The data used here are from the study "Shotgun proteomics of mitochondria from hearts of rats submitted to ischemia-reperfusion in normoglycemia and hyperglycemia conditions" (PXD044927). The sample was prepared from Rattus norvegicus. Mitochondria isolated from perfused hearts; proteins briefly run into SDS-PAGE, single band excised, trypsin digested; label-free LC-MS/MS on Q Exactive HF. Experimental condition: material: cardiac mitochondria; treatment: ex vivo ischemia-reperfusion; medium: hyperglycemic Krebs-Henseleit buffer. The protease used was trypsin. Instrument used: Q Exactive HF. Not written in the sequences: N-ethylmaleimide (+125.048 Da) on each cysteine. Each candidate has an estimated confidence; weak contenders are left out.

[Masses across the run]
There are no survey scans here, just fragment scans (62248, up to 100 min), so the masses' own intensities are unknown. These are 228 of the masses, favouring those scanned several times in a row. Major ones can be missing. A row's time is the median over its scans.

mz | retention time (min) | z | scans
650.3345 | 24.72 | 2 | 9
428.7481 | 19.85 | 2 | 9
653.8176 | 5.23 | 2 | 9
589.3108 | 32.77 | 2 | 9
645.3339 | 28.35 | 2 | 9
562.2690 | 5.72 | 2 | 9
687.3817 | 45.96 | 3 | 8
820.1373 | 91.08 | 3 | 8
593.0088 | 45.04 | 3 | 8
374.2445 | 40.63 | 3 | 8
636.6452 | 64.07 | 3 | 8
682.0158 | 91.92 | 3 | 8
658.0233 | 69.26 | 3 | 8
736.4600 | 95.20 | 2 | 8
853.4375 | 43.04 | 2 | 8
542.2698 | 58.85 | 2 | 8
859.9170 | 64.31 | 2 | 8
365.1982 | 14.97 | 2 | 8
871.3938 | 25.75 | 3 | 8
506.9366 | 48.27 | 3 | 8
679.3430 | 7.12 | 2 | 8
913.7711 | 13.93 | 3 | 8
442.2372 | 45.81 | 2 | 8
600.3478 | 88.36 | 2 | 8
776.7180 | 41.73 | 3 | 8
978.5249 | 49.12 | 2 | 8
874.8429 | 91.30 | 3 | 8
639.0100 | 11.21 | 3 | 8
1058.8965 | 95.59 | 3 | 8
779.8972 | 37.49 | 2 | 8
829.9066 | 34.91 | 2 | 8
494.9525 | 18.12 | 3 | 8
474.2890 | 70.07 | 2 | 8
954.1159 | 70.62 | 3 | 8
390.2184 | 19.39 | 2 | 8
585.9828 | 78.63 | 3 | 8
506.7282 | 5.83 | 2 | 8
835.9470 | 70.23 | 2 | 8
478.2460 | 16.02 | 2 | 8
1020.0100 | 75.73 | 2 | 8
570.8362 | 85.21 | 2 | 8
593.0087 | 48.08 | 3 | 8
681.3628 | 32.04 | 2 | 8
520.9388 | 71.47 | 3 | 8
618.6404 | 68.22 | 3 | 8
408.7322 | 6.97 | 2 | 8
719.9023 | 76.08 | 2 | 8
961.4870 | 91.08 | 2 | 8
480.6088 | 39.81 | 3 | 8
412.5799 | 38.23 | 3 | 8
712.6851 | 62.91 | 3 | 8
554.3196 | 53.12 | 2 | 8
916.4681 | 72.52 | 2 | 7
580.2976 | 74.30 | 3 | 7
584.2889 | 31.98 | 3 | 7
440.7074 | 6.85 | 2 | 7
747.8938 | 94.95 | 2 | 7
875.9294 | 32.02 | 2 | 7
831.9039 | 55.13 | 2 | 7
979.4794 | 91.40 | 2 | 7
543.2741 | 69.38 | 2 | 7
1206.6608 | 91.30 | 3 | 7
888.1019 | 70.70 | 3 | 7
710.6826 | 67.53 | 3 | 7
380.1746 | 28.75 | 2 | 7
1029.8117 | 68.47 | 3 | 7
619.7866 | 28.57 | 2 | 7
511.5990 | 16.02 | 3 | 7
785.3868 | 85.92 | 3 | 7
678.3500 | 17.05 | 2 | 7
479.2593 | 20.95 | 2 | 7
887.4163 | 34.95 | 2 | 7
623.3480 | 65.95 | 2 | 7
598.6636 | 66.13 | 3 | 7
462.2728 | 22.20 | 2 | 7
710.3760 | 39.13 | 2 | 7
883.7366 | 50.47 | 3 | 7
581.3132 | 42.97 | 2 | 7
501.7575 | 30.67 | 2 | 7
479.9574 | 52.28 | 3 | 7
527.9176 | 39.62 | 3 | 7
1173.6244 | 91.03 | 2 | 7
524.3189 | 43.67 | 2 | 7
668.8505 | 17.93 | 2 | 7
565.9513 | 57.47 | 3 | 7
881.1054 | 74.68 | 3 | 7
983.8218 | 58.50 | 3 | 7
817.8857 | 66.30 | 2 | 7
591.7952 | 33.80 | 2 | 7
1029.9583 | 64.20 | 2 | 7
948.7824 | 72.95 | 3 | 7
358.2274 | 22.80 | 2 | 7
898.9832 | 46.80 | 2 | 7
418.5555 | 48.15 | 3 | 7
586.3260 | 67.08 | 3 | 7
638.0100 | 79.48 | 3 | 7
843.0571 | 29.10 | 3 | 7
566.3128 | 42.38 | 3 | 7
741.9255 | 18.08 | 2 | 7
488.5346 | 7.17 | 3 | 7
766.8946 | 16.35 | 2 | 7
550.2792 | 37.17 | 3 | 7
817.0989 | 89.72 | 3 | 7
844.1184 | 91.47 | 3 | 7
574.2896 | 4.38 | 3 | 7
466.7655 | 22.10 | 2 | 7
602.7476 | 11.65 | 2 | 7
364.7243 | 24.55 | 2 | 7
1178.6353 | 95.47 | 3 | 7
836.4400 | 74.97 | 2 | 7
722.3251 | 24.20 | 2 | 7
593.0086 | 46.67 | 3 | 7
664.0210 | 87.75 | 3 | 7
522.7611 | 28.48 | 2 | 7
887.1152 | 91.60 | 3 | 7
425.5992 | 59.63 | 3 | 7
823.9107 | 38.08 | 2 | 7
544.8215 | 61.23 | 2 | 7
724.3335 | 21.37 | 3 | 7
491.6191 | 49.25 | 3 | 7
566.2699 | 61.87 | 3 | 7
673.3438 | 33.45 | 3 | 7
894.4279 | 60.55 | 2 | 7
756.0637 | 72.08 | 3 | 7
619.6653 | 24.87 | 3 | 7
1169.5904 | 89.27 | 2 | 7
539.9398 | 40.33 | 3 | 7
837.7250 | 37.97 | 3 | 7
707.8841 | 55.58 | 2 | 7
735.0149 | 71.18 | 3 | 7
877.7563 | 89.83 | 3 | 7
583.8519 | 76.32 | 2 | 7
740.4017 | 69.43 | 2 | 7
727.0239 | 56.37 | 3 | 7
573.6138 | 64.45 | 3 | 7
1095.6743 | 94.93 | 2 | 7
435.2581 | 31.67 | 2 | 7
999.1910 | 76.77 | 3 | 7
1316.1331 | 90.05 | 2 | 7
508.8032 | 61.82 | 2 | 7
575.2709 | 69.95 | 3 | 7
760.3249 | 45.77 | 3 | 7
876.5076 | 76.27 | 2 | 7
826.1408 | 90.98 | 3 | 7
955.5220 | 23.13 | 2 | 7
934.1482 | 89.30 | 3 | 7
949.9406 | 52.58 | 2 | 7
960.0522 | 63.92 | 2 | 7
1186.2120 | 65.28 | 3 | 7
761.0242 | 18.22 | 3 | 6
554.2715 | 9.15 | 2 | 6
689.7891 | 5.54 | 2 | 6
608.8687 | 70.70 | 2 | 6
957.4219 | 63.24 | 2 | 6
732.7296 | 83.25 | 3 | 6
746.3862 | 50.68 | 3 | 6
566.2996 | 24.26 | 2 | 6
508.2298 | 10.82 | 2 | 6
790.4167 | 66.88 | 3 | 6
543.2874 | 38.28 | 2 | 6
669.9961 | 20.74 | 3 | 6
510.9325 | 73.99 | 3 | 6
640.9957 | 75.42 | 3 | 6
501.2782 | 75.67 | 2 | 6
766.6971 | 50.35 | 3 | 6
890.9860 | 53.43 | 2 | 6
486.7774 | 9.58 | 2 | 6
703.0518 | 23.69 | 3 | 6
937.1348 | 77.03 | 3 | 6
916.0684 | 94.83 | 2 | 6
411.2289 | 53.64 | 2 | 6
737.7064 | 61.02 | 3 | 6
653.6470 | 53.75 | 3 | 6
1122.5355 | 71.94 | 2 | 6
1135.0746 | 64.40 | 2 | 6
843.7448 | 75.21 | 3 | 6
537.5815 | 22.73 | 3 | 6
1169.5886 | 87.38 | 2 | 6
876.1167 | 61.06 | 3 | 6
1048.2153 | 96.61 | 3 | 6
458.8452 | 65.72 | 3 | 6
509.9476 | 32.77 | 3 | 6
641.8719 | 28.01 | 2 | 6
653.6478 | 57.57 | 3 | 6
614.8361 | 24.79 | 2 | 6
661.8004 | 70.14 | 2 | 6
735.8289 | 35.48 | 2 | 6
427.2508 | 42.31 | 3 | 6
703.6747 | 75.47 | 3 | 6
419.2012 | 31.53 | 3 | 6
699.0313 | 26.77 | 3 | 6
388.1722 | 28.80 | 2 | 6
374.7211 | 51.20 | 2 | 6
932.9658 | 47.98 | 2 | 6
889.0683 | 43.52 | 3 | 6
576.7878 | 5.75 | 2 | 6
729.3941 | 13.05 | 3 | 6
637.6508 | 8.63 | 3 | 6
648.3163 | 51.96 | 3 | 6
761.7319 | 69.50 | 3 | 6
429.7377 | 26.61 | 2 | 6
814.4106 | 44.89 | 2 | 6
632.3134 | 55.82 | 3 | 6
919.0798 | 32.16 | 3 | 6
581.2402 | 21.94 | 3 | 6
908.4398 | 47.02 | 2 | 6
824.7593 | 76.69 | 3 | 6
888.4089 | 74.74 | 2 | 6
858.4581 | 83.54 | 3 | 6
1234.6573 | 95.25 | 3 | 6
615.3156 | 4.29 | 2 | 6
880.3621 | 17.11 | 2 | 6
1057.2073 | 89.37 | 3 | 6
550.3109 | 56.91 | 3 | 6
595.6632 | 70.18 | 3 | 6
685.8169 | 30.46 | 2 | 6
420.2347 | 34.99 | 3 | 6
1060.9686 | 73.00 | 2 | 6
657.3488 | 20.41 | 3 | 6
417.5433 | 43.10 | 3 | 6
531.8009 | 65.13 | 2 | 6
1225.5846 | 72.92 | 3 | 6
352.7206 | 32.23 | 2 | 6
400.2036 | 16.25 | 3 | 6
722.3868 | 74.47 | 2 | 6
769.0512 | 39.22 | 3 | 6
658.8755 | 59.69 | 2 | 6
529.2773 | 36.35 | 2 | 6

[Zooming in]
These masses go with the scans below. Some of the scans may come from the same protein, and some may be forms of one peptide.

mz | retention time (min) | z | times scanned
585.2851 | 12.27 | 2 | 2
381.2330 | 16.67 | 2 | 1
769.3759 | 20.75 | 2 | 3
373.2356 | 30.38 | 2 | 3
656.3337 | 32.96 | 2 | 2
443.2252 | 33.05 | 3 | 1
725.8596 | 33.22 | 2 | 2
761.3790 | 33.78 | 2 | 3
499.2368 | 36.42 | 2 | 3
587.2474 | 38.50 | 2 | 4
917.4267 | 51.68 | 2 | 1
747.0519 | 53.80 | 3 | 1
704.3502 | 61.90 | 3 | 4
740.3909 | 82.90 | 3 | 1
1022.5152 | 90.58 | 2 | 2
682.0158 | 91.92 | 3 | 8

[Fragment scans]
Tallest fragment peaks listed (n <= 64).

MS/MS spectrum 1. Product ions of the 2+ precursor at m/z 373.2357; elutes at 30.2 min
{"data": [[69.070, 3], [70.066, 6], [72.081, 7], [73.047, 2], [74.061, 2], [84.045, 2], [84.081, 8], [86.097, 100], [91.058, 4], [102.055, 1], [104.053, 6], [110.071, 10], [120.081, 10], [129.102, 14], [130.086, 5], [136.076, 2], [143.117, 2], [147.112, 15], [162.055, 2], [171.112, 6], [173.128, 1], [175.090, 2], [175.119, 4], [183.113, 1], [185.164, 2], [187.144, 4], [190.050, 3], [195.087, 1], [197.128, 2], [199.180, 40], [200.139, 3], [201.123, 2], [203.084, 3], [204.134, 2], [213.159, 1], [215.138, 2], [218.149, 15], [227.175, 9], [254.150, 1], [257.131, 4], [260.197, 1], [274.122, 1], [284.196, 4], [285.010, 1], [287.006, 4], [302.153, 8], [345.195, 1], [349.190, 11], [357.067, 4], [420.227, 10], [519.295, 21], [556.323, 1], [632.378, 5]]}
Peak identities:
- 147.112: y1 +K
- 218.149: y2 +A
- 349.190: y3 +M
- 420.227: y4 +A
- 519.295: y5 +V
- 632.378: y6 +I
- 227.175: b2 +II
- 129.102: y1-H2O
- 130.086: y1-NH3
- 200.139: y2-H2O
- 201.123: y2-NH3
- 199.180: a2
- 143.117: internal VA-CO
- 171.112: internal VA
- 175.090: internal AM-CO
- 185.164: internal IV-CO
- 203.084: internal AM
- 213.159: internal IV
- 274.122: internal AMA
- 284.196: internal IVA
- 302.153: internal VAM
- 72.081: Imm-V
- 84.081: Imm-K-NH3
- 86.097: Imm-L/I
- 104.053: Imm-M
Sequence: IIVAMAK - 99%

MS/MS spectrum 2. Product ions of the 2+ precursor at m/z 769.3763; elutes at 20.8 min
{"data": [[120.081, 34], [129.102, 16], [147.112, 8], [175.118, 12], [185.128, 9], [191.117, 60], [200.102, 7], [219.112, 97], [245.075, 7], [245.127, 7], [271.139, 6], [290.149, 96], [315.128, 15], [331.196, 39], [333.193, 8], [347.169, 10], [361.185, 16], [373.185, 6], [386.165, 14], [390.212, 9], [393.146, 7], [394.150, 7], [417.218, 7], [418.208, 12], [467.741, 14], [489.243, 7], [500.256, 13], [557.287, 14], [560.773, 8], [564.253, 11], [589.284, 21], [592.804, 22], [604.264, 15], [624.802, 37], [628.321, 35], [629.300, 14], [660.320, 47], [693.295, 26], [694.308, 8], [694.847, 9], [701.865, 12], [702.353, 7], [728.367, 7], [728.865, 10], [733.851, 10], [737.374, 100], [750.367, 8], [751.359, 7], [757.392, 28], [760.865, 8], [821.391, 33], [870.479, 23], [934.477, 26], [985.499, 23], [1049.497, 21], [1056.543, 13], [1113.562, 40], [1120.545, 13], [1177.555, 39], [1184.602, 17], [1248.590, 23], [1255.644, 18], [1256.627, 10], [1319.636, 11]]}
Peak identities:
- 175.118: y1 +R
- 417.218: y3 +QN
- 564.253: y4 +M[Oxidation]
- 693.295: y5 +E
- 821.391: y6 +K
- 934.477: y7 +I
- 467.741: y7²⁺
- 1049.497: y8 +D
- 1120.545: y9 +A
- 560.773: y9²⁺
- 1177.555: y10 +G
- 589.284: y10²⁺
- 1248.590: y11 +A
- 624.802: y11²⁺
- 1319.636: y12 +A
- 660.320: y12²⁺
- 733.851: y13²⁺ +F
- 219.112: b2 +AF
- 290.149: b3 +A
- 361.185: b4 +A
- 418.208: b5 +G
- 489.243: b6 +A
- 604.264: b7 +D
- 500.256: y4-CH4SO
- 629.300: y5-CH4SO
- 757.392: y6-CH4SO
- 870.479: y7-CH4SO
- 985.499: y8-CH4SO
- 1056.543: y9-CH4SO
- 1113.562: y10-CH4SO
- 557.287: y10-CH4SO²⁺
- 1184.602: y11-CH4SO
- 592.804: y11-CH4SO²⁺
- 628.321: y12-CH4SO²⁺
- 191.117: a2
- 333.193: a4
- 390.212: a5
- 737.374: parent-CH4SO²⁺
- 760.865: parent-NH3²⁺
- 200.102: internal AAG
- 271.139: internal AAGA
- 315.128: internal AGAD
- 347.169: internal FAAG
- 120.081: Imm-F
Sequence: AFAAGADIKEM[Oxidation]QNR - 99%

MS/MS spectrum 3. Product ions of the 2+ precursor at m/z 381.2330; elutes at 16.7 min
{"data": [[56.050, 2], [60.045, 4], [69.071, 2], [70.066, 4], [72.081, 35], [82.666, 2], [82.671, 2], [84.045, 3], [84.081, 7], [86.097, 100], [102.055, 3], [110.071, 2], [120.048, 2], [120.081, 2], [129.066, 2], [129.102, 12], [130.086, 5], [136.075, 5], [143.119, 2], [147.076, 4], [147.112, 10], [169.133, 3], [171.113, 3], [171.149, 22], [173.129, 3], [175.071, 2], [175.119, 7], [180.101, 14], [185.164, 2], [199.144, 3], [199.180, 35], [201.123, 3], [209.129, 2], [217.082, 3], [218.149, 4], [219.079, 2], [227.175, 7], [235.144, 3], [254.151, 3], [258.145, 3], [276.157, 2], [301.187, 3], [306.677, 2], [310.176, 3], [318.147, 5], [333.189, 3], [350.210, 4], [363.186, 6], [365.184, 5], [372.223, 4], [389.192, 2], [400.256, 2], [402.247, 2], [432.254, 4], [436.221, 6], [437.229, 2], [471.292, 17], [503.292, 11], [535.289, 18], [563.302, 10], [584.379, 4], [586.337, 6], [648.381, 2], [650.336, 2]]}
Against scan 1, this peptide measures about 15.99 Da heavier. The peaks in common include scan 1's b2, y1 and y2. Shifted by that mass: scan 1's y3 to 365.184, y4 to 436.221, y5 to 535.289.
Peak identities:
- 147.112: y1 +K
- 218.149: y2 +A
- 365.184: y3 +M[Oxidation]
- 436.221: y4 +A
- 535.289: y5 +V
- 227.175: b2 +II
- 129.102: y1-H2O
- 130.086: y1-NH3
- 201.123: y2-NH3
- 301.187: y3-CH4SO
- 471.292: y5-CH4SO
- 584.379: y6-CH4SO
- 199.180: a2
- 372.223: parent-H2O²⁺
- 143.119: internal VA-CO
- 171.113: internal VA
- 219.079: internal AM[Oxidation]
- 318.147: internal VAM[Oxidation]
- 72.081: Imm-V
- 84.081: Imm-K-NH3
- 86.097: Imm-L/I
Sequence: IIVAM[Oxidation]AK - 99%

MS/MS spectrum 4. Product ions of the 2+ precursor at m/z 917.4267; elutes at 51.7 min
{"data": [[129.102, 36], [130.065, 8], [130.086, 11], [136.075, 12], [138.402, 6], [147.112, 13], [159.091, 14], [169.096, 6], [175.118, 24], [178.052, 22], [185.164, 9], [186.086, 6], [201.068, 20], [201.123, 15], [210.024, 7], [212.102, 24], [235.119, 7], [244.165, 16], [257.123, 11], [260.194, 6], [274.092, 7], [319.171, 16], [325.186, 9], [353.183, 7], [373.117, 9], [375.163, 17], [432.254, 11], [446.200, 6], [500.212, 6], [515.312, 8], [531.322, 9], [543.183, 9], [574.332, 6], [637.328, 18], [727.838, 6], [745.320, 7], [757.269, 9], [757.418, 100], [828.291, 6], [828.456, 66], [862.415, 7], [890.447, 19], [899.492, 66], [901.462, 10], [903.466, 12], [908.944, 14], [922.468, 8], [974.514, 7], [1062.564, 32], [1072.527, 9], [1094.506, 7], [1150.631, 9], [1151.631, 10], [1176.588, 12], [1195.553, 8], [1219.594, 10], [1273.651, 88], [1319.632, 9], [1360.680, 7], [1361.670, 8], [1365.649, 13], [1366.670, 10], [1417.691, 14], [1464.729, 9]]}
Peak identities:
- 175.118: y1 +R
- 319.171: y3 +SG
- 432.254: y4 +I
- 531.322: y5 +V
- 757.418: y7 +PE
- 828.456: y8 +A
- 899.492: y9 +A
- 1062.564: y10 +Y
- 1176.588: y11 +N
- 1273.651: y12 +P
- 637.328: y12²⁺
- 1360.680: y13 +S
- 1417.691: y14 +G
- 543.183: b5-H2O
- 169.096: internal AP
- 201.123: internal IS
- 212.102: internal PN
- 373.117: internal SCG
- 375.163: internal PNY
- 446.200: internal PNYA
- 136.075: Imm-Y
Sequence: TSCGSPNYAAPEVISGR - 99%

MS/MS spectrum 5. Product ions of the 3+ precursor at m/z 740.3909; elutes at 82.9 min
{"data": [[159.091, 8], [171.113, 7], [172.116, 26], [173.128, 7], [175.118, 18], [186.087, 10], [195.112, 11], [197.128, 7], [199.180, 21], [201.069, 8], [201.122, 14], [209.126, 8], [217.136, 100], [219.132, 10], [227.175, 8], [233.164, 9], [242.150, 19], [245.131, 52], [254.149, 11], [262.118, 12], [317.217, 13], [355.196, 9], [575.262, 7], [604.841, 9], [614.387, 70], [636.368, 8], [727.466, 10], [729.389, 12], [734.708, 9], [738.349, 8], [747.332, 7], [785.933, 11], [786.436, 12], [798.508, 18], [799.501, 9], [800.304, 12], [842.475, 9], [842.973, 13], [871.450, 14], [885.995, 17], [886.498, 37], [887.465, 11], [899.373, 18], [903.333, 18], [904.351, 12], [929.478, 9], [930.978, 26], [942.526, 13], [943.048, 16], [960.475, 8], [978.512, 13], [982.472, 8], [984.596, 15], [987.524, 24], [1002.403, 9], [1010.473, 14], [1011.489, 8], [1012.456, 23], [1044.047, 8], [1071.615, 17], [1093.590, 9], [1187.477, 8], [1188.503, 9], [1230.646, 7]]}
Peak identities: none
Sequence: unidentified

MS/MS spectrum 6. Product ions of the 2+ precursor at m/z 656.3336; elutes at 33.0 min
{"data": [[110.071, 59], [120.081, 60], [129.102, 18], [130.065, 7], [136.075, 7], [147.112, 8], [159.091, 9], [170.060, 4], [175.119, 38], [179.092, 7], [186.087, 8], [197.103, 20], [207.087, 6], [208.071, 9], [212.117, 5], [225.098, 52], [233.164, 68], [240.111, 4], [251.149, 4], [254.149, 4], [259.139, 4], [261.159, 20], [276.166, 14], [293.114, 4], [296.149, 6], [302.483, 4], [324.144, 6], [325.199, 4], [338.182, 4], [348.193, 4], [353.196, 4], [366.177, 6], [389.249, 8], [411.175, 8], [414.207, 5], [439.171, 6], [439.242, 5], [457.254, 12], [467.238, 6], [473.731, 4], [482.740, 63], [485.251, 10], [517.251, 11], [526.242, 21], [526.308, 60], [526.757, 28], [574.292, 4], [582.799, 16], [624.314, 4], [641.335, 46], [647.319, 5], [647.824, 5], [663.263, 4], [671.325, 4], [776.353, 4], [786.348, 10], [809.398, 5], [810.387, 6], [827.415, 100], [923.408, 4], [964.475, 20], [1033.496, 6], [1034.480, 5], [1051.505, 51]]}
Peak identities:
- 175.119: y1 +R
- 276.166: y2 +T
- 389.249: y3 +I
- 526.308: y4 +H
- 641.335: y5 +D
- 827.415: y6 +W
- 414.207: y6²⁺
- 964.475: y7 +H
- 482.740: y7²⁺
- 1051.505: y8 +S
- 582.799: y9²⁺ +L
- 261.159: b2 +FL
- 348.193: b3 +S
- 485.251: b4 +H
- 671.325: b5 +W
- 786.348: b6 +D
- 923.408: b7 +H
- 259.139: y2-NH3
- 624.314: y5-NH3
- 809.398: y6-H2O
- 810.387: y6-NH3
- 473.731: y7-H2O²⁺
- 1033.496: y8-H2O
- 1034.480: y8-NH3
- 517.251: y8-H2O²⁺
- 574.292: y9-NH3²⁺
- 467.238: b4-H2O
- 233.164: a2
- 457.254: a4
- 647.319: parent-H2O²⁺
- 647.824: parent-NH3²⁺
- 197.103: internal SH-CO
- 207.087: internal SH-H2O
- 225.098: internal SH
- 251.149: internal HI
- 296.149: internal HW-CO
- 324.144: internal HW
- 338.182: internal LSH
- 366.177: internal DHI
- 411.175: internal SHW
- 439.171: internal HWD
- 110.071: Imm-H
- 120.081: Imm-F
- 159.091: Imm-W
Sequence: FLSHWDHITR - 99%

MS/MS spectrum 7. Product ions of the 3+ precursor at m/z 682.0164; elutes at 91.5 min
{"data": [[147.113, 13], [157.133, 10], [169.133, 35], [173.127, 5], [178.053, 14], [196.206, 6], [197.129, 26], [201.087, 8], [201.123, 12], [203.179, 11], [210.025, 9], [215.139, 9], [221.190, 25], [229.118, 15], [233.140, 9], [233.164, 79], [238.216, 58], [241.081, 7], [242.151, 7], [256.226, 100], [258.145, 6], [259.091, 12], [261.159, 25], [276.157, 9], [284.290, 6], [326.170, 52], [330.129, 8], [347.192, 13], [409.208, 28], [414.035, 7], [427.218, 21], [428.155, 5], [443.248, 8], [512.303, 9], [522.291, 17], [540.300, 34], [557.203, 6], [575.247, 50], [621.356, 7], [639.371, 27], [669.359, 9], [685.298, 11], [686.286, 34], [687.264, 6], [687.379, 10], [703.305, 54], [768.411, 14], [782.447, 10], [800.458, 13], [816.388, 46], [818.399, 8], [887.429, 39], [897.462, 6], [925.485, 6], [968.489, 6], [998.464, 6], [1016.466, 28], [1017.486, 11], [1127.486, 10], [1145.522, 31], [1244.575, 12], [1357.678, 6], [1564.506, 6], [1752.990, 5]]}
Peak identities:
- 147.113: y1 +K
- 276.157: y2 +E
- 347.192: y3 +A
- 575.247: y4 +C
- 703.305: y5 +Q
- 816.388: y6 +I
- 887.429: y7 +A
- 1016.466: y8 +E
- 1145.522: y9 +E
- 1244.575: y10 +V
- 1357.678: y11 +L
- 261.159: b2 +IF
- 687.379: b6
- 800.458: b7 +L
- 258.145: y2-H2O
- 685.298: y5-H2O
- 686.286: y5-NH3
- 998.464: y8-H2O
- 1127.486: y9-H2O
- 669.359: b6-H2O
- 782.447: b7-H2O
- 233.164: a2
- 169.133: internal PV-CO
- 197.129: internal PV
- 201.087: internal EA
- 201.123: internal VE-CO
- 215.139: internal TL
- 229.118: internal VE
- 241.081: internal EE-H2O
- 242.151: internal IQ
- 259.091: internal EE
- 326.170: internal PVE
- 330.129: internal EEA
- 427.218: internal PVET
- 443.248: internal VETL
- 540.300: internal PVETL
- 557.203: internal QCAE
- 639.371: internal PVETLV
Sequence: IFPVETLVEEAIQCAEK - 99%

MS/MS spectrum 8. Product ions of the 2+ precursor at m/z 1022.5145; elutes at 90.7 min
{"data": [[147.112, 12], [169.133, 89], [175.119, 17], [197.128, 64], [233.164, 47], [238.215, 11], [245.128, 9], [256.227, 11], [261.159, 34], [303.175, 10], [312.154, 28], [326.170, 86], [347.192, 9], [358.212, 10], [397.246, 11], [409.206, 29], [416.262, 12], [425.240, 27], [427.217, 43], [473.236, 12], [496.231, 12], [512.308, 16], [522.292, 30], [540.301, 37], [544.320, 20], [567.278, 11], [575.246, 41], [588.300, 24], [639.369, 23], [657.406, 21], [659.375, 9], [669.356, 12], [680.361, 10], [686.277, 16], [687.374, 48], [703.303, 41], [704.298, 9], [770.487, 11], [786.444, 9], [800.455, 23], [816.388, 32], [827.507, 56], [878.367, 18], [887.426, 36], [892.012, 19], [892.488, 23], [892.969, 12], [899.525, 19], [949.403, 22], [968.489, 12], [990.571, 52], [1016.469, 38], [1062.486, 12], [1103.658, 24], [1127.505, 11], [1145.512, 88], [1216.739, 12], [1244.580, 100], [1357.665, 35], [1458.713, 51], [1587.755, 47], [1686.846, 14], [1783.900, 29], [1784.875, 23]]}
Same neutral mass as scan 7, at another charge. The peaks in common include scan 7's y4, y5, y6, y7, y8, y9, y10 and y11.
Peak identities:
- 147.112: y1 +K
- 347.192: y3 +AE
- 575.246: y4 +C
- 703.303: y5 +Q
- 816.388: y6 +I
- 887.426: y7 +A
- 1016.469: y8 +E
- 1145.512: y9 +E
- 1244.580: y10 +V
- 1357.665: y11 +L
- 1458.713: y12 +T
- 1587.755: y13 +E
- 261.159: b2 +IF
- 358.212: b3 +P
- 687.374: b6 +VET
- 800.455: b7 +L
- 899.525: b8 +V
- 686.277: y5-NH3
- 1127.505: y9-H2O
- 669.356: b6-H2O
- 233.164: a2
- 659.375: a6
- 169.133: internal PV-CO
- 197.128: internal PV
- 245.128: internal FP
- 326.170: internal PVE
- 427.217: internal PVET
- 473.236: internal FPVE
- 540.301: internal PVETL
- 639.369: internal PVETLV
Sequence: IFPVETLVEEAIQCAEK - 99%
Likely interfering peptide: IVPVDIYVPGCPPTAEALLYGILQLQR (3+), giving y1 175.119, y2 303.175, y3 416.262, y4 544.320, y5 657.406, y6 770.487, y7 827.507, y8 990.571, y9 1103.658, y10 1216.739

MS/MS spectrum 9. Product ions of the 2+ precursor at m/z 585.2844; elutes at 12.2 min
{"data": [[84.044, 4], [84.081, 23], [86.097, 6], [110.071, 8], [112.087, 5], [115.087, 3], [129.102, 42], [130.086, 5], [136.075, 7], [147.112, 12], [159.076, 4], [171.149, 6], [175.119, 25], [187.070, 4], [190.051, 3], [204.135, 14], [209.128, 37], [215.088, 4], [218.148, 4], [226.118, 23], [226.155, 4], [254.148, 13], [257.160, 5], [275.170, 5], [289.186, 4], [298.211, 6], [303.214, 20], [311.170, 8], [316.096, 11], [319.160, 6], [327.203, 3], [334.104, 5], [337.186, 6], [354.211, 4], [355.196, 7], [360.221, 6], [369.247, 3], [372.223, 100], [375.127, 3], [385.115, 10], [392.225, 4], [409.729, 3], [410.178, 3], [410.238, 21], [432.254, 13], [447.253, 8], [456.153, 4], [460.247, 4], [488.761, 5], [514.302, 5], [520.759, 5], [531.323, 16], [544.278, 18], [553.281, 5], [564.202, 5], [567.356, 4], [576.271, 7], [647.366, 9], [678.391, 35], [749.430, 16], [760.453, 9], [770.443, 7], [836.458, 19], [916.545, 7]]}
Peak identities:
- 175.119: y1 +R
- 303.214: y2 +K
- 432.254: y3 +E
- 531.323: y4 +V
- 678.391: y5 +F
- 749.430: y6 +A
- 836.458: y7 +S
- 520.759: y9²⁺ +GM[Oxidation]
- 187.070: b2 +EG
- 334.104: b3 +M[Oxidation]
- 514.302: y4-NH3
- 409.729: y7-H2O²⁺
- 488.761: y9-CH4SO²⁺
- 316.096: b3-H2O
- 159.076: a2
- 553.281: parent-CH4SO²⁺
- 576.271: parent-H2O²⁺
- 84.044: Imm-E-H2O
- 84.081: Imm-K-NH3
- 112.087: Imm-R-NH3
Sequence: EGM[Oxidation]SAFVEKR - 99%

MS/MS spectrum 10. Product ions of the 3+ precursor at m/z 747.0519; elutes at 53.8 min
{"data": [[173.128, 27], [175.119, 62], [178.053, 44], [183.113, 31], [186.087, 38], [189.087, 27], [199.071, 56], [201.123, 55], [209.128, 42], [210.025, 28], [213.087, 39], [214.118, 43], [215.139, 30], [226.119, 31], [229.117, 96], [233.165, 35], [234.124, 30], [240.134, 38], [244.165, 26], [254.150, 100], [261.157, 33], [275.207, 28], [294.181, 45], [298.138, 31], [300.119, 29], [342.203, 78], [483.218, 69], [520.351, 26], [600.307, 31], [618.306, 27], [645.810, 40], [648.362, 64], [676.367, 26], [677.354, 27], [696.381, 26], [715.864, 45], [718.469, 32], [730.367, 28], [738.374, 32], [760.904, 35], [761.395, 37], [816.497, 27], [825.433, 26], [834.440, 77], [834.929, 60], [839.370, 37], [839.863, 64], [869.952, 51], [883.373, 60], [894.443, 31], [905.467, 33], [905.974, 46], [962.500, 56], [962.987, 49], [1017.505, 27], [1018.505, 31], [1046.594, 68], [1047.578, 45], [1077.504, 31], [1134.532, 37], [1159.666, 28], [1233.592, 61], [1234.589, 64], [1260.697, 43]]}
Peak identities:
- 275.207: y2 +KK
- 816.497: y7
- 1046.594: y9 +TE
- 1159.666: y10 +L
- 1260.697: y11 +T
- 696.381: y12²⁺ +M
- 760.904: y13²⁺ +E
- 834.440: y14²⁺ +F
- 869.952: y15²⁺ +A
- 905.467: y16²⁺ +A
- 962.500: y17²⁺ +N
- 825.433: y14-H2O²⁺
- 199.071: b2-H2O
- 298.138: b3-H2O
- 483.218: b5-H2O
- 189.087: a2
- 905.974: y16²⁺ isotope
Sequence: ESVNAAFEMTLTEGNKLEKK - 90%

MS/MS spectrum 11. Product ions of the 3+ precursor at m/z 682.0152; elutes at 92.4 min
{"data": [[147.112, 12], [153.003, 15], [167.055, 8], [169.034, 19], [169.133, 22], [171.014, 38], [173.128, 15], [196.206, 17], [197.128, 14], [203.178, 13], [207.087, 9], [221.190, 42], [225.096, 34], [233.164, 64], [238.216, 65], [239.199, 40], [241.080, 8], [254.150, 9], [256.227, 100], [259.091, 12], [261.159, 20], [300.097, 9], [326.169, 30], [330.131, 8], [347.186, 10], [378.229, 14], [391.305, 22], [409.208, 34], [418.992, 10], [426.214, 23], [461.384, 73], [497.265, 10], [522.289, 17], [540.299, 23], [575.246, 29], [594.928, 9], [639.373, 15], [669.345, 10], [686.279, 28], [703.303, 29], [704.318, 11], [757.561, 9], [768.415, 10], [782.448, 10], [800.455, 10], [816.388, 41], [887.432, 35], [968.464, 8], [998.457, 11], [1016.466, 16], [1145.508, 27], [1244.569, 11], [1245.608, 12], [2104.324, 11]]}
The same precursor as scan 7. The peaks in common include that scan's y3, y4, y5, y6, y7, y8, y9 and y10.
Peak identities:
- 147.112: y1 +K
- 347.186: y3 +AE
- 575.246: y4 +C
- 703.303: y5 +Q
- 816.388: y6 +I
- 887.432: y7 +A
- 1016.466: y8 +E
- 1145.508: y9 +E
- 1244.569: y10 +V
- 261.159: b2 +IF
- 800.455: b7
- 686.279: y5-NH3
- 998.457: y8-H2O
- 782.448: b7-H2O
- 233.164: a2
- 326.169: internal PVE
- 540.299: internal PVETL
Sequence: IFPVETLVEEAIQCAEK - 99%

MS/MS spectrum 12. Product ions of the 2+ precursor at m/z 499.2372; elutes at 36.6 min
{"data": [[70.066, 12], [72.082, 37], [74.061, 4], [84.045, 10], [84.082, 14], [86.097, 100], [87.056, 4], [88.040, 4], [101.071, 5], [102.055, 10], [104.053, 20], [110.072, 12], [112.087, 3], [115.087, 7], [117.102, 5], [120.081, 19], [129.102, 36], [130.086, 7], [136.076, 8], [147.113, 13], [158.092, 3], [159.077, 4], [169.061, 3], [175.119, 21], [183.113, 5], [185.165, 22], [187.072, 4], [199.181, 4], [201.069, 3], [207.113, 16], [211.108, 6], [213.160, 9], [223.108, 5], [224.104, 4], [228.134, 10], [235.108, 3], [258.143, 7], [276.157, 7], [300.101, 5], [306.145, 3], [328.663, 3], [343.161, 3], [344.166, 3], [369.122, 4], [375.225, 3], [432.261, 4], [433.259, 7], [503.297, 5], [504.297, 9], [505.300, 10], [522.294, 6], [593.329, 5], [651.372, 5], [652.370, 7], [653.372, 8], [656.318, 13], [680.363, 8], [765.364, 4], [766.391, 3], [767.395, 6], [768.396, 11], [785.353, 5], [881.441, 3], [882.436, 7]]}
Peak identities:
- 147.113: y1 +K
- 276.157: y2 +E
- 375.225: y3 +V
- 522.294: y4 +F
- 593.329: y5 +A
- 680.363: y6 +S
- 187.072: b2 +EG
- 129.102: y1-H2O
- 130.086: y1-NH3
- 258.143: y2-H2O
- 169.061: b2-H2O
- 300.101: b3-H2O
- 102.055: a1
- 159.077: a2
- 306.145: internal SAF
- 72.082: Imm-V
- 84.045: Imm-E-H2O
- 84.082: Imm-K-NH3
- 104.053: Imm-M
- 120.081: Imm-F
Sequence: EGMSAFVEK - 99%

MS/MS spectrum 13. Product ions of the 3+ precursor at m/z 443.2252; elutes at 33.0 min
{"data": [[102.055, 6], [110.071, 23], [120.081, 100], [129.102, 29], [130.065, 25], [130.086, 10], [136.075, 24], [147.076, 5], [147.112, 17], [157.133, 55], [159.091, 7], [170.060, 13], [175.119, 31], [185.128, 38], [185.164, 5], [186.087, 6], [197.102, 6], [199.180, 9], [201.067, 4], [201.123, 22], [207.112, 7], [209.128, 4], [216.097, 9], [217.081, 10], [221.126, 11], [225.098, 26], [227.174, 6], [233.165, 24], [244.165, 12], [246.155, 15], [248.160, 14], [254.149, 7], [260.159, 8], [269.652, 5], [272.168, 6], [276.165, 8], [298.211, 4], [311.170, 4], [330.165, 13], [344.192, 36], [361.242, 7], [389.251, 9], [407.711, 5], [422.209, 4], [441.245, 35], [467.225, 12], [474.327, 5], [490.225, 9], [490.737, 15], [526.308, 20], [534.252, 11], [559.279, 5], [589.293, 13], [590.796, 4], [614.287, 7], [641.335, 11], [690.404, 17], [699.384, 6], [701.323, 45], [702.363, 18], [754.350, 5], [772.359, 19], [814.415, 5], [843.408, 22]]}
Compared with scan 6, this peptide measures about 16.00 Da heavier. The peaks in common include scan 6's y1, y2, y3, y4 and y5. Moved by the same mass, divided by the ion's charge: scan 6's y6 to 843.408, y6²⁺ to 422.209, y7²⁺ to 490.737, y9²⁺ to 590.796.
Peak identities:
- 175.119: y1 +R
- 276.165: y2 +T
- 389.251: y3 +I
- 526.308: y4 +H
- 641.335: y5 +D
- 843.408: y6 +W[Oxidation]
- 422.209: y6²⁺
- 490.737: y7²⁺ +H
- 534.252: y8²⁺ +S
- 590.796: y9²⁺ +L
- 233.165: a2
- 467.225: internal DHIT
- 110.071: Imm-H
- 120.081: Imm-F
- 159.091: Imm-W
Sequence: FLSHW[Oxidation]DHITR - 90%

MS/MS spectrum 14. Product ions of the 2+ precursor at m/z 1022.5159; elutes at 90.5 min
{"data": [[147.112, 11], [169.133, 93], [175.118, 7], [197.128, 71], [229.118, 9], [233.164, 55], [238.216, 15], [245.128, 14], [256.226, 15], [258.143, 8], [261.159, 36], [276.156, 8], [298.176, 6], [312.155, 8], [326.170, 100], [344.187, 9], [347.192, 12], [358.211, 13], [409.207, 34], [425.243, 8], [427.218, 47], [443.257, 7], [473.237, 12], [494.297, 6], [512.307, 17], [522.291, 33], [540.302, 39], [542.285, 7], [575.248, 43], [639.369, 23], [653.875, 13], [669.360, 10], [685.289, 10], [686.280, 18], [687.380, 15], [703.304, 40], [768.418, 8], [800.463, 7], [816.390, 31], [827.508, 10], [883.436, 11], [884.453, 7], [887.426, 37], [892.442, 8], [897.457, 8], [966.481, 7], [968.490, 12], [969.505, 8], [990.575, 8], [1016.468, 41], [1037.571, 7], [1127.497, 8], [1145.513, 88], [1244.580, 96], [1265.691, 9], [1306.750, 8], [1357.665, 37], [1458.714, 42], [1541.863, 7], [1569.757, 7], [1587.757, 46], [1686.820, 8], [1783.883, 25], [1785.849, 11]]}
Same precursor as scan 8 and at about the same time. Shared peaks include that scan's y6, y7, y8, y9, y10, y11, y12 and y13.
Peak identities:
- 147.112: y1 +K
- 276.156: y2 +E
- 347.192: y3 +A
- 575.248: y4 +C
- 703.304: y5 +Q
- 816.390: y6 +I
- 887.426: y7 +A
- 1016.468: y8 +E
- 1145.513: y9 +E
- 1244.580: y10 +V
- 1357.665: y11 +L
- 1458.714: y12 +T
- 1587.757: y13 +E
- 1686.820: y14 +V
- 1783.883: y15 +P
- 892.442: y15²⁺
- 261.159: b2 +IF
- 358.211: b3 +P
- 258.143: y2-H2O
- 685.289: y5-H2O
- 686.280: y5-NH3
- 1127.497: y9-H2O
- 1569.757: y13-H2O
- 883.436: y15-H2O²⁺
- 669.360: b6-H2O
- 233.164: a2
- 169.133: internal PV-CO
- 197.128: internal PV
- 229.118: internal VE
- 245.128: internal FP
- 326.170: internal PVE
- 427.218: internal PVET
- 473.237: internal FPVE
- 540.302: internal PVETL
- 639.369: internal PVETLV
Sequence: IFPVETLVEEAIQCAEK - 99%

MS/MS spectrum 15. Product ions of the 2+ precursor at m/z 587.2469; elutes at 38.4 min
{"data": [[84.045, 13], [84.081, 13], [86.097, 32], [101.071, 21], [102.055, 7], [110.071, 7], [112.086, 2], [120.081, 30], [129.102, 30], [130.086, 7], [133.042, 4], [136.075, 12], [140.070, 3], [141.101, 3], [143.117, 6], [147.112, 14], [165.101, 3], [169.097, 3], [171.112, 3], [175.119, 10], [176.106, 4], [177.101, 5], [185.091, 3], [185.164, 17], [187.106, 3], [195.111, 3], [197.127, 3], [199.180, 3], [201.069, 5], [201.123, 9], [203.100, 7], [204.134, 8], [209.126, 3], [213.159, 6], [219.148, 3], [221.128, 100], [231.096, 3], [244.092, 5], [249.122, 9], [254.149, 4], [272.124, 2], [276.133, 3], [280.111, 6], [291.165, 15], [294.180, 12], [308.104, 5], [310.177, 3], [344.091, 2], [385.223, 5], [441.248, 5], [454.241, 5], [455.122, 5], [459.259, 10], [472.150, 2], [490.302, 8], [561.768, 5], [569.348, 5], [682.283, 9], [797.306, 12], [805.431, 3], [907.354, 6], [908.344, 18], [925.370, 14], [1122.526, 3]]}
Peak identities:
- 147.112: y1 +K
- 204.134: y2 +G
- 291.165: y3 +S
- 682.283: y5 +CY
- 797.306: y6 +D
- 925.370: y7 +Q
- 249.122: b2 +TF
- 129.102: y1-H2O
- 130.086: y1-NH3
- 187.106: y2-NH3
- 907.354: y7-H2O
- 908.344: y7-NH3
- 221.128: a2
- 244.092: internal QD
- 276.133: internal FQ
- 344.091: internal DC
- 472.150: internal QDC
- 84.045: Imm-Q-NH3
- 84.081: Imm-K-NH3
- 101.071: Imm-Q
- 120.081: Imm-F
- 136.075: Imm-Y
Sequence: TFQDCYSGK - 99%

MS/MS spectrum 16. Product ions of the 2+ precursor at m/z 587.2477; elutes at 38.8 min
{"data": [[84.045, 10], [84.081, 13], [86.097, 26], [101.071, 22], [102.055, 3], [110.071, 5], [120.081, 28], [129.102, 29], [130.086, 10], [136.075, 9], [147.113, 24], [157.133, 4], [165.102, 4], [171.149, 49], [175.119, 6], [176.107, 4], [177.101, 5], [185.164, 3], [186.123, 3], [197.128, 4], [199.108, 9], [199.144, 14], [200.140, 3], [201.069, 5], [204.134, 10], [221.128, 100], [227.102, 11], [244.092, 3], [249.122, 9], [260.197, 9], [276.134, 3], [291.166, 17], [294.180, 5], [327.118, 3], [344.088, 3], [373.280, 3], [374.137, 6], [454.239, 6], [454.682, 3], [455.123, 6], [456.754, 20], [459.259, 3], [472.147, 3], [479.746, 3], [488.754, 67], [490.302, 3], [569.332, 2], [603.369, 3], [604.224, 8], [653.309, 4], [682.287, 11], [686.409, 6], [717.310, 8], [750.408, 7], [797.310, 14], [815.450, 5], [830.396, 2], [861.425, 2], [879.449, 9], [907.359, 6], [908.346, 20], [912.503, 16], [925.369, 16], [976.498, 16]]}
The same precursor as scan 15 and at about the same time. Shared peaks include scan 15's b2, y1, y2, y3, y5, y6 and y7.
Peak identities:
- 147.113: y1 +K
- 204.134: y2 +G
- 291.166: y3 +S
- 682.287: y5 +CY
- 797.310: y6 +D
- 925.369: y7 +Q
- 249.122: b2 +TF
- 129.102: y1-H2O
- 130.086: y1-NH3
- 186.123: y2-H2O
- 907.359: y7-H2O
- 908.346: y7-NH3
- 221.128: a2
- 472.147: internal QDC
- 84.045: Imm-Q-NH3
- 84.081: Imm-K-NH3
- 101.071: Imm-Q
- 120.081: Imm-F
- 136.075: Imm-Y
Sequence: TFQDCYSGK - 99%
Likely interfering peptide: VVPEM[Oxidation]TEILK (2+), giving b2 199.144, y2 260.197, y3 373.280, y5 603.369, y6 750.408, y7 879.449, y8 976.498

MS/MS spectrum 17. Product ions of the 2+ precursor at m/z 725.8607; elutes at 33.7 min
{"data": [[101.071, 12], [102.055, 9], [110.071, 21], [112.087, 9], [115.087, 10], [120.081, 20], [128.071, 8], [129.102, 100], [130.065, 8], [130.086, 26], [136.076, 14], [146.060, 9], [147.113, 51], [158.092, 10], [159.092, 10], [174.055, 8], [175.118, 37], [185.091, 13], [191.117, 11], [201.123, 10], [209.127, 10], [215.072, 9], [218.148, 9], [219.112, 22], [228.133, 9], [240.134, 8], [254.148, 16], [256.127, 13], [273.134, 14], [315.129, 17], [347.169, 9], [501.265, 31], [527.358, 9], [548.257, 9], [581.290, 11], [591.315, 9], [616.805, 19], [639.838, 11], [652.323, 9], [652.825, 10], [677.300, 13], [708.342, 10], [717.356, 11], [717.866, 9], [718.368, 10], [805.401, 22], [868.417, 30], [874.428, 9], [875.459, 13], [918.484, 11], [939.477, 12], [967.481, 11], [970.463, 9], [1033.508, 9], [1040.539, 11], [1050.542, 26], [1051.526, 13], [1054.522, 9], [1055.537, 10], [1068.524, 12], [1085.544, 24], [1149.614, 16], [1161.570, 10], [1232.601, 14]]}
Relative to scan 2, the neutral mass is about 87.03 Da lighter. Recurring here: that scan's y1. Shifted by that mass, divided by the ion's charge: that scan's y9 to 1033.508 (y8 here), y11 to 1161.570 (y10 here), y11²⁺ to 581.290 (y10²⁺ here), y12 to 1232.601 (y11 here), y12²⁺ to 616.805 (y11²⁺ here).
Peak identities:
- 175.118: y1 +R
- 548.257: y4 +MQN
- 677.300: y5 +E
- 805.401: y6 +K
- 918.484: y7 +I
- 1033.508: y8 +D
- 1161.570: y10 +GA
- 581.290: y10²⁺
- 1232.601: y11 +A
- 616.805: y11²⁺
- 652.323: y12²⁺ +A
- 219.112: b2 +FA
- 347.169: b4 +AG
- 158.092: y1-NH3
- 191.117: a2
- 717.356: parent-NH3²⁺
- 315.129: internal AGAD
- 101.071: Imm-Q
- 102.055: Imm-E
- 112.087: Imm-R-NH3
- 120.081: Imm-F
- 652.825: y12²⁺ isotope
Sequence: FAAGADIKEMQNR - 99%

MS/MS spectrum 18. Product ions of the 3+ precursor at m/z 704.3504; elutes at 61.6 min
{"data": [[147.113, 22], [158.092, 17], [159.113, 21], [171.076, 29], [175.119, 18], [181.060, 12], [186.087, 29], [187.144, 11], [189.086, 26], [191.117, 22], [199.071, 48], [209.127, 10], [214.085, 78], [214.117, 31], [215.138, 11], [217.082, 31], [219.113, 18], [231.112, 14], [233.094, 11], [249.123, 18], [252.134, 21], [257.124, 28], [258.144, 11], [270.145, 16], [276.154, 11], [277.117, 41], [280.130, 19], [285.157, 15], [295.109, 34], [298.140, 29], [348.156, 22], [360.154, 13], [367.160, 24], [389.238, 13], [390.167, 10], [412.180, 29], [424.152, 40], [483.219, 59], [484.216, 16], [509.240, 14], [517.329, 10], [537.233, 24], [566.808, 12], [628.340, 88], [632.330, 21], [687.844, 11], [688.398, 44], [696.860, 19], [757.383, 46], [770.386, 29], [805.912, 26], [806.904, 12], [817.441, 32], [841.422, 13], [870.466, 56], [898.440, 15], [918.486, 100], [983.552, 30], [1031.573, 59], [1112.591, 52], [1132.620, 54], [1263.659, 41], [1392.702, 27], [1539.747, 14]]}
Compared with scan 10, this peptide measures about 128.10 Da lighter. Moved by the same mass, divided by the ion's charge: that scan's y7 to 688.398 (y6 here), y9 to 918.486 (y8 here), y10 to 1031.573 (y9 here), y12²⁺ to 632.330 (y11²⁺ here), y13²⁺ to 696.860 (y12²⁺ here).
Peak identities:
- 147.113: y1 +K
- 276.154: y2 +E
- 389.238: y3 +L
- 517.329: y4 +K
- 688.398: y6 +GN
- 817.441: y7 +E
- 918.486: y8 +T
- 1031.573: y9 +L
- 1132.620: y10 +T
- 566.808: y10²⁺
- 1263.659: y11 +M
- 632.330: y11²⁺
- 1392.702: y12 +E
- 696.860: y12²⁺
- 1539.747: y13 +F
- 770.386: y13²⁺
- 805.912: y14²⁺ +A
- 841.422: y15²⁺ +A
- 898.440: y16²⁺ +N
- 217.082: b2 +ES
- 258.144: y2-H2O
- 687.844: y12-H2O²⁺
- 199.071: b2-H2O
- 298.140: b3-H2O
- 412.180: b4-H2O
- 483.219: b5-H2O
- 189.086: a2
- 158.092: internal NA-CO
- 186.087: internal NA
- 187.144: internal TL-CO
- 191.117: internal AF-CO
- 214.117: internal VN
- 215.138: internal TL
- 219.113: internal AF
- 233.094: internal MT
- 249.123: internal FE-CO
- 257.124: internal NAA
- 277.117: internal FE
- 285.157: internal VNA
- 348.156: internal AFE
Sequence: ESVNAAFEMTLTEGNKLEK - 99%
Likely interfering peptide: FM[Oxidation]ELLEPLNER (2+), giving y1 175.119, b2 295.109, b3 424.152, b4 537.233, y5 628.340, y6 757.383, y7 870.466, y8 983.552, y9 1112.591

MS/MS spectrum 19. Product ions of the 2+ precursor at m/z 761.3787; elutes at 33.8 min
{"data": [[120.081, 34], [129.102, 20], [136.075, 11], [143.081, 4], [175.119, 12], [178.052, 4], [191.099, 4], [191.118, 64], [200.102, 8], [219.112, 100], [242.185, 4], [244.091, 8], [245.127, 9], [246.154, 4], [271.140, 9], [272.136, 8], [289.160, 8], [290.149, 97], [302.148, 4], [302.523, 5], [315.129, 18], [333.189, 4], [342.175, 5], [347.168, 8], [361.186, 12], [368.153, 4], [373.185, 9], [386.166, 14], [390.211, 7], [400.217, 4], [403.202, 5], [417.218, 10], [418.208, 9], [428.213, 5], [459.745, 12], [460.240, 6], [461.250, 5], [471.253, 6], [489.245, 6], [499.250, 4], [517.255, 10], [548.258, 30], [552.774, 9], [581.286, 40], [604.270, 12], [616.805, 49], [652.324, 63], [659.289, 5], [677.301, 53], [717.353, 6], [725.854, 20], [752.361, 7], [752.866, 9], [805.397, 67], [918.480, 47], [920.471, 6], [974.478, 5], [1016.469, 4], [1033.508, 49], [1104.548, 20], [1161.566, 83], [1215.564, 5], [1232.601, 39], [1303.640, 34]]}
Against scan 2, this peptide measures about 16.00 Da lighter. The peaks in common include that scan's b2, b3, b4, b5, b6, b7, y1 and y3. Moved by the same mass, divided by the ion's charge: that scan's y4 to 548.258, y5 to 677.301, y6 to 805.397, y7 to 918.480, y7²⁺ to 459.745.
Peak identities:
- 175.119: y1 +R
- 289.160: y2 +N
- 417.218: y3 +Q
- 548.258: y4 +M
- 677.301: y5 +E
- 805.397: y6 +K
- 918.480: y7 +I
- 459.745: y7²⁺
- 1033.508: y8 +D
- 517.255: y8²⁺
- 1104.548: y9 +A
- 552.774: y9²⁺
- 1161.566: y10 +G
- 581.286: y10²⁺
- 1232.601: y11 +A
- 616.805: y11²⁺
- 1303.640: y12 +A
- 652.324: y12²⁺
- 725.854: y13²⁺ +F
- 219.112: b2 +AF
- 290.149: b3 +A
- 361.186: b4 +A
- 418.208: b5 +G
- 489.245: b6 +A
- 604.270: b7 +D
- 717.353: b8 +I
- 659.289: y5-H2O
- 272.136: b3-H2O
- 191.118: a2
- 333.189: a4
- 390.211: a5
- 461.250: a6
- 752.866: parent-NH3²⁺
- 143.081: internal AA
- 200.102: internal AAG
- 242.185: internal IK
- 244.091: internal GAD
- 271.140: internal AAGA
- 315.129: internal AGAD
- 347.168: internal FAAG
- 120.081: Imm-F
Sequence: AFAAGADIKEMQNR - 99%

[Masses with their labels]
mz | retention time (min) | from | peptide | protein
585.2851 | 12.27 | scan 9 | EGM[Oxidation]SAFVEKR | Echs1
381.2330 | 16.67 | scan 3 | IIVAM[Oxidation]AK | Echs1
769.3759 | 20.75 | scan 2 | AFAAGADIKEM[Oxidation]QNR | Echs1
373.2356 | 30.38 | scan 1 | IIVAMAK | Echs1
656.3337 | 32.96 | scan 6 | FLSHWDHITR | Echs1
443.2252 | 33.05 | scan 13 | FLSHW[Oxidation]DHITR | Echs1
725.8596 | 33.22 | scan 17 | FAAGADIKEMQNR | Echs1
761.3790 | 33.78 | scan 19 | AFAAGADIKEMQNR | Echs1
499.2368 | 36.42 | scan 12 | EGMSAFVEK | Echs1
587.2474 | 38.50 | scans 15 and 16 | TFQDCYSGK | Echs1
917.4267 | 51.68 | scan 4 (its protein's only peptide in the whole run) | TSCGSPNYAAPEVISGR | Prkaa2 (or a close relative) (rests on one peptide)
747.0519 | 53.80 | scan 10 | ESVNAAFEMTLTEGNKLEKK | Echs1
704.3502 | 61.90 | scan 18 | ESVNAAFEMTLTEGNKLEK | Echs1
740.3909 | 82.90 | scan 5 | unassigned | -
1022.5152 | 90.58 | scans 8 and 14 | IFPVETLVEEAIQCAEK | Echs1
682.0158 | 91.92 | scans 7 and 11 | IFPVETLVEEAIQCAEK | Echs1

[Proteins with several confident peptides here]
- Scans 1, 2, 3, 6, 7, 8, 9, 10, 11, 12, 13, 14, 15, 16, 17, 18 and 19: 10 peptides of Enoyl-CoA hydratase, mitochondrial (Echs1, P14604). These scans cover residues 93-125, 212-228, 235-261 and 274-283 of its 290 residues.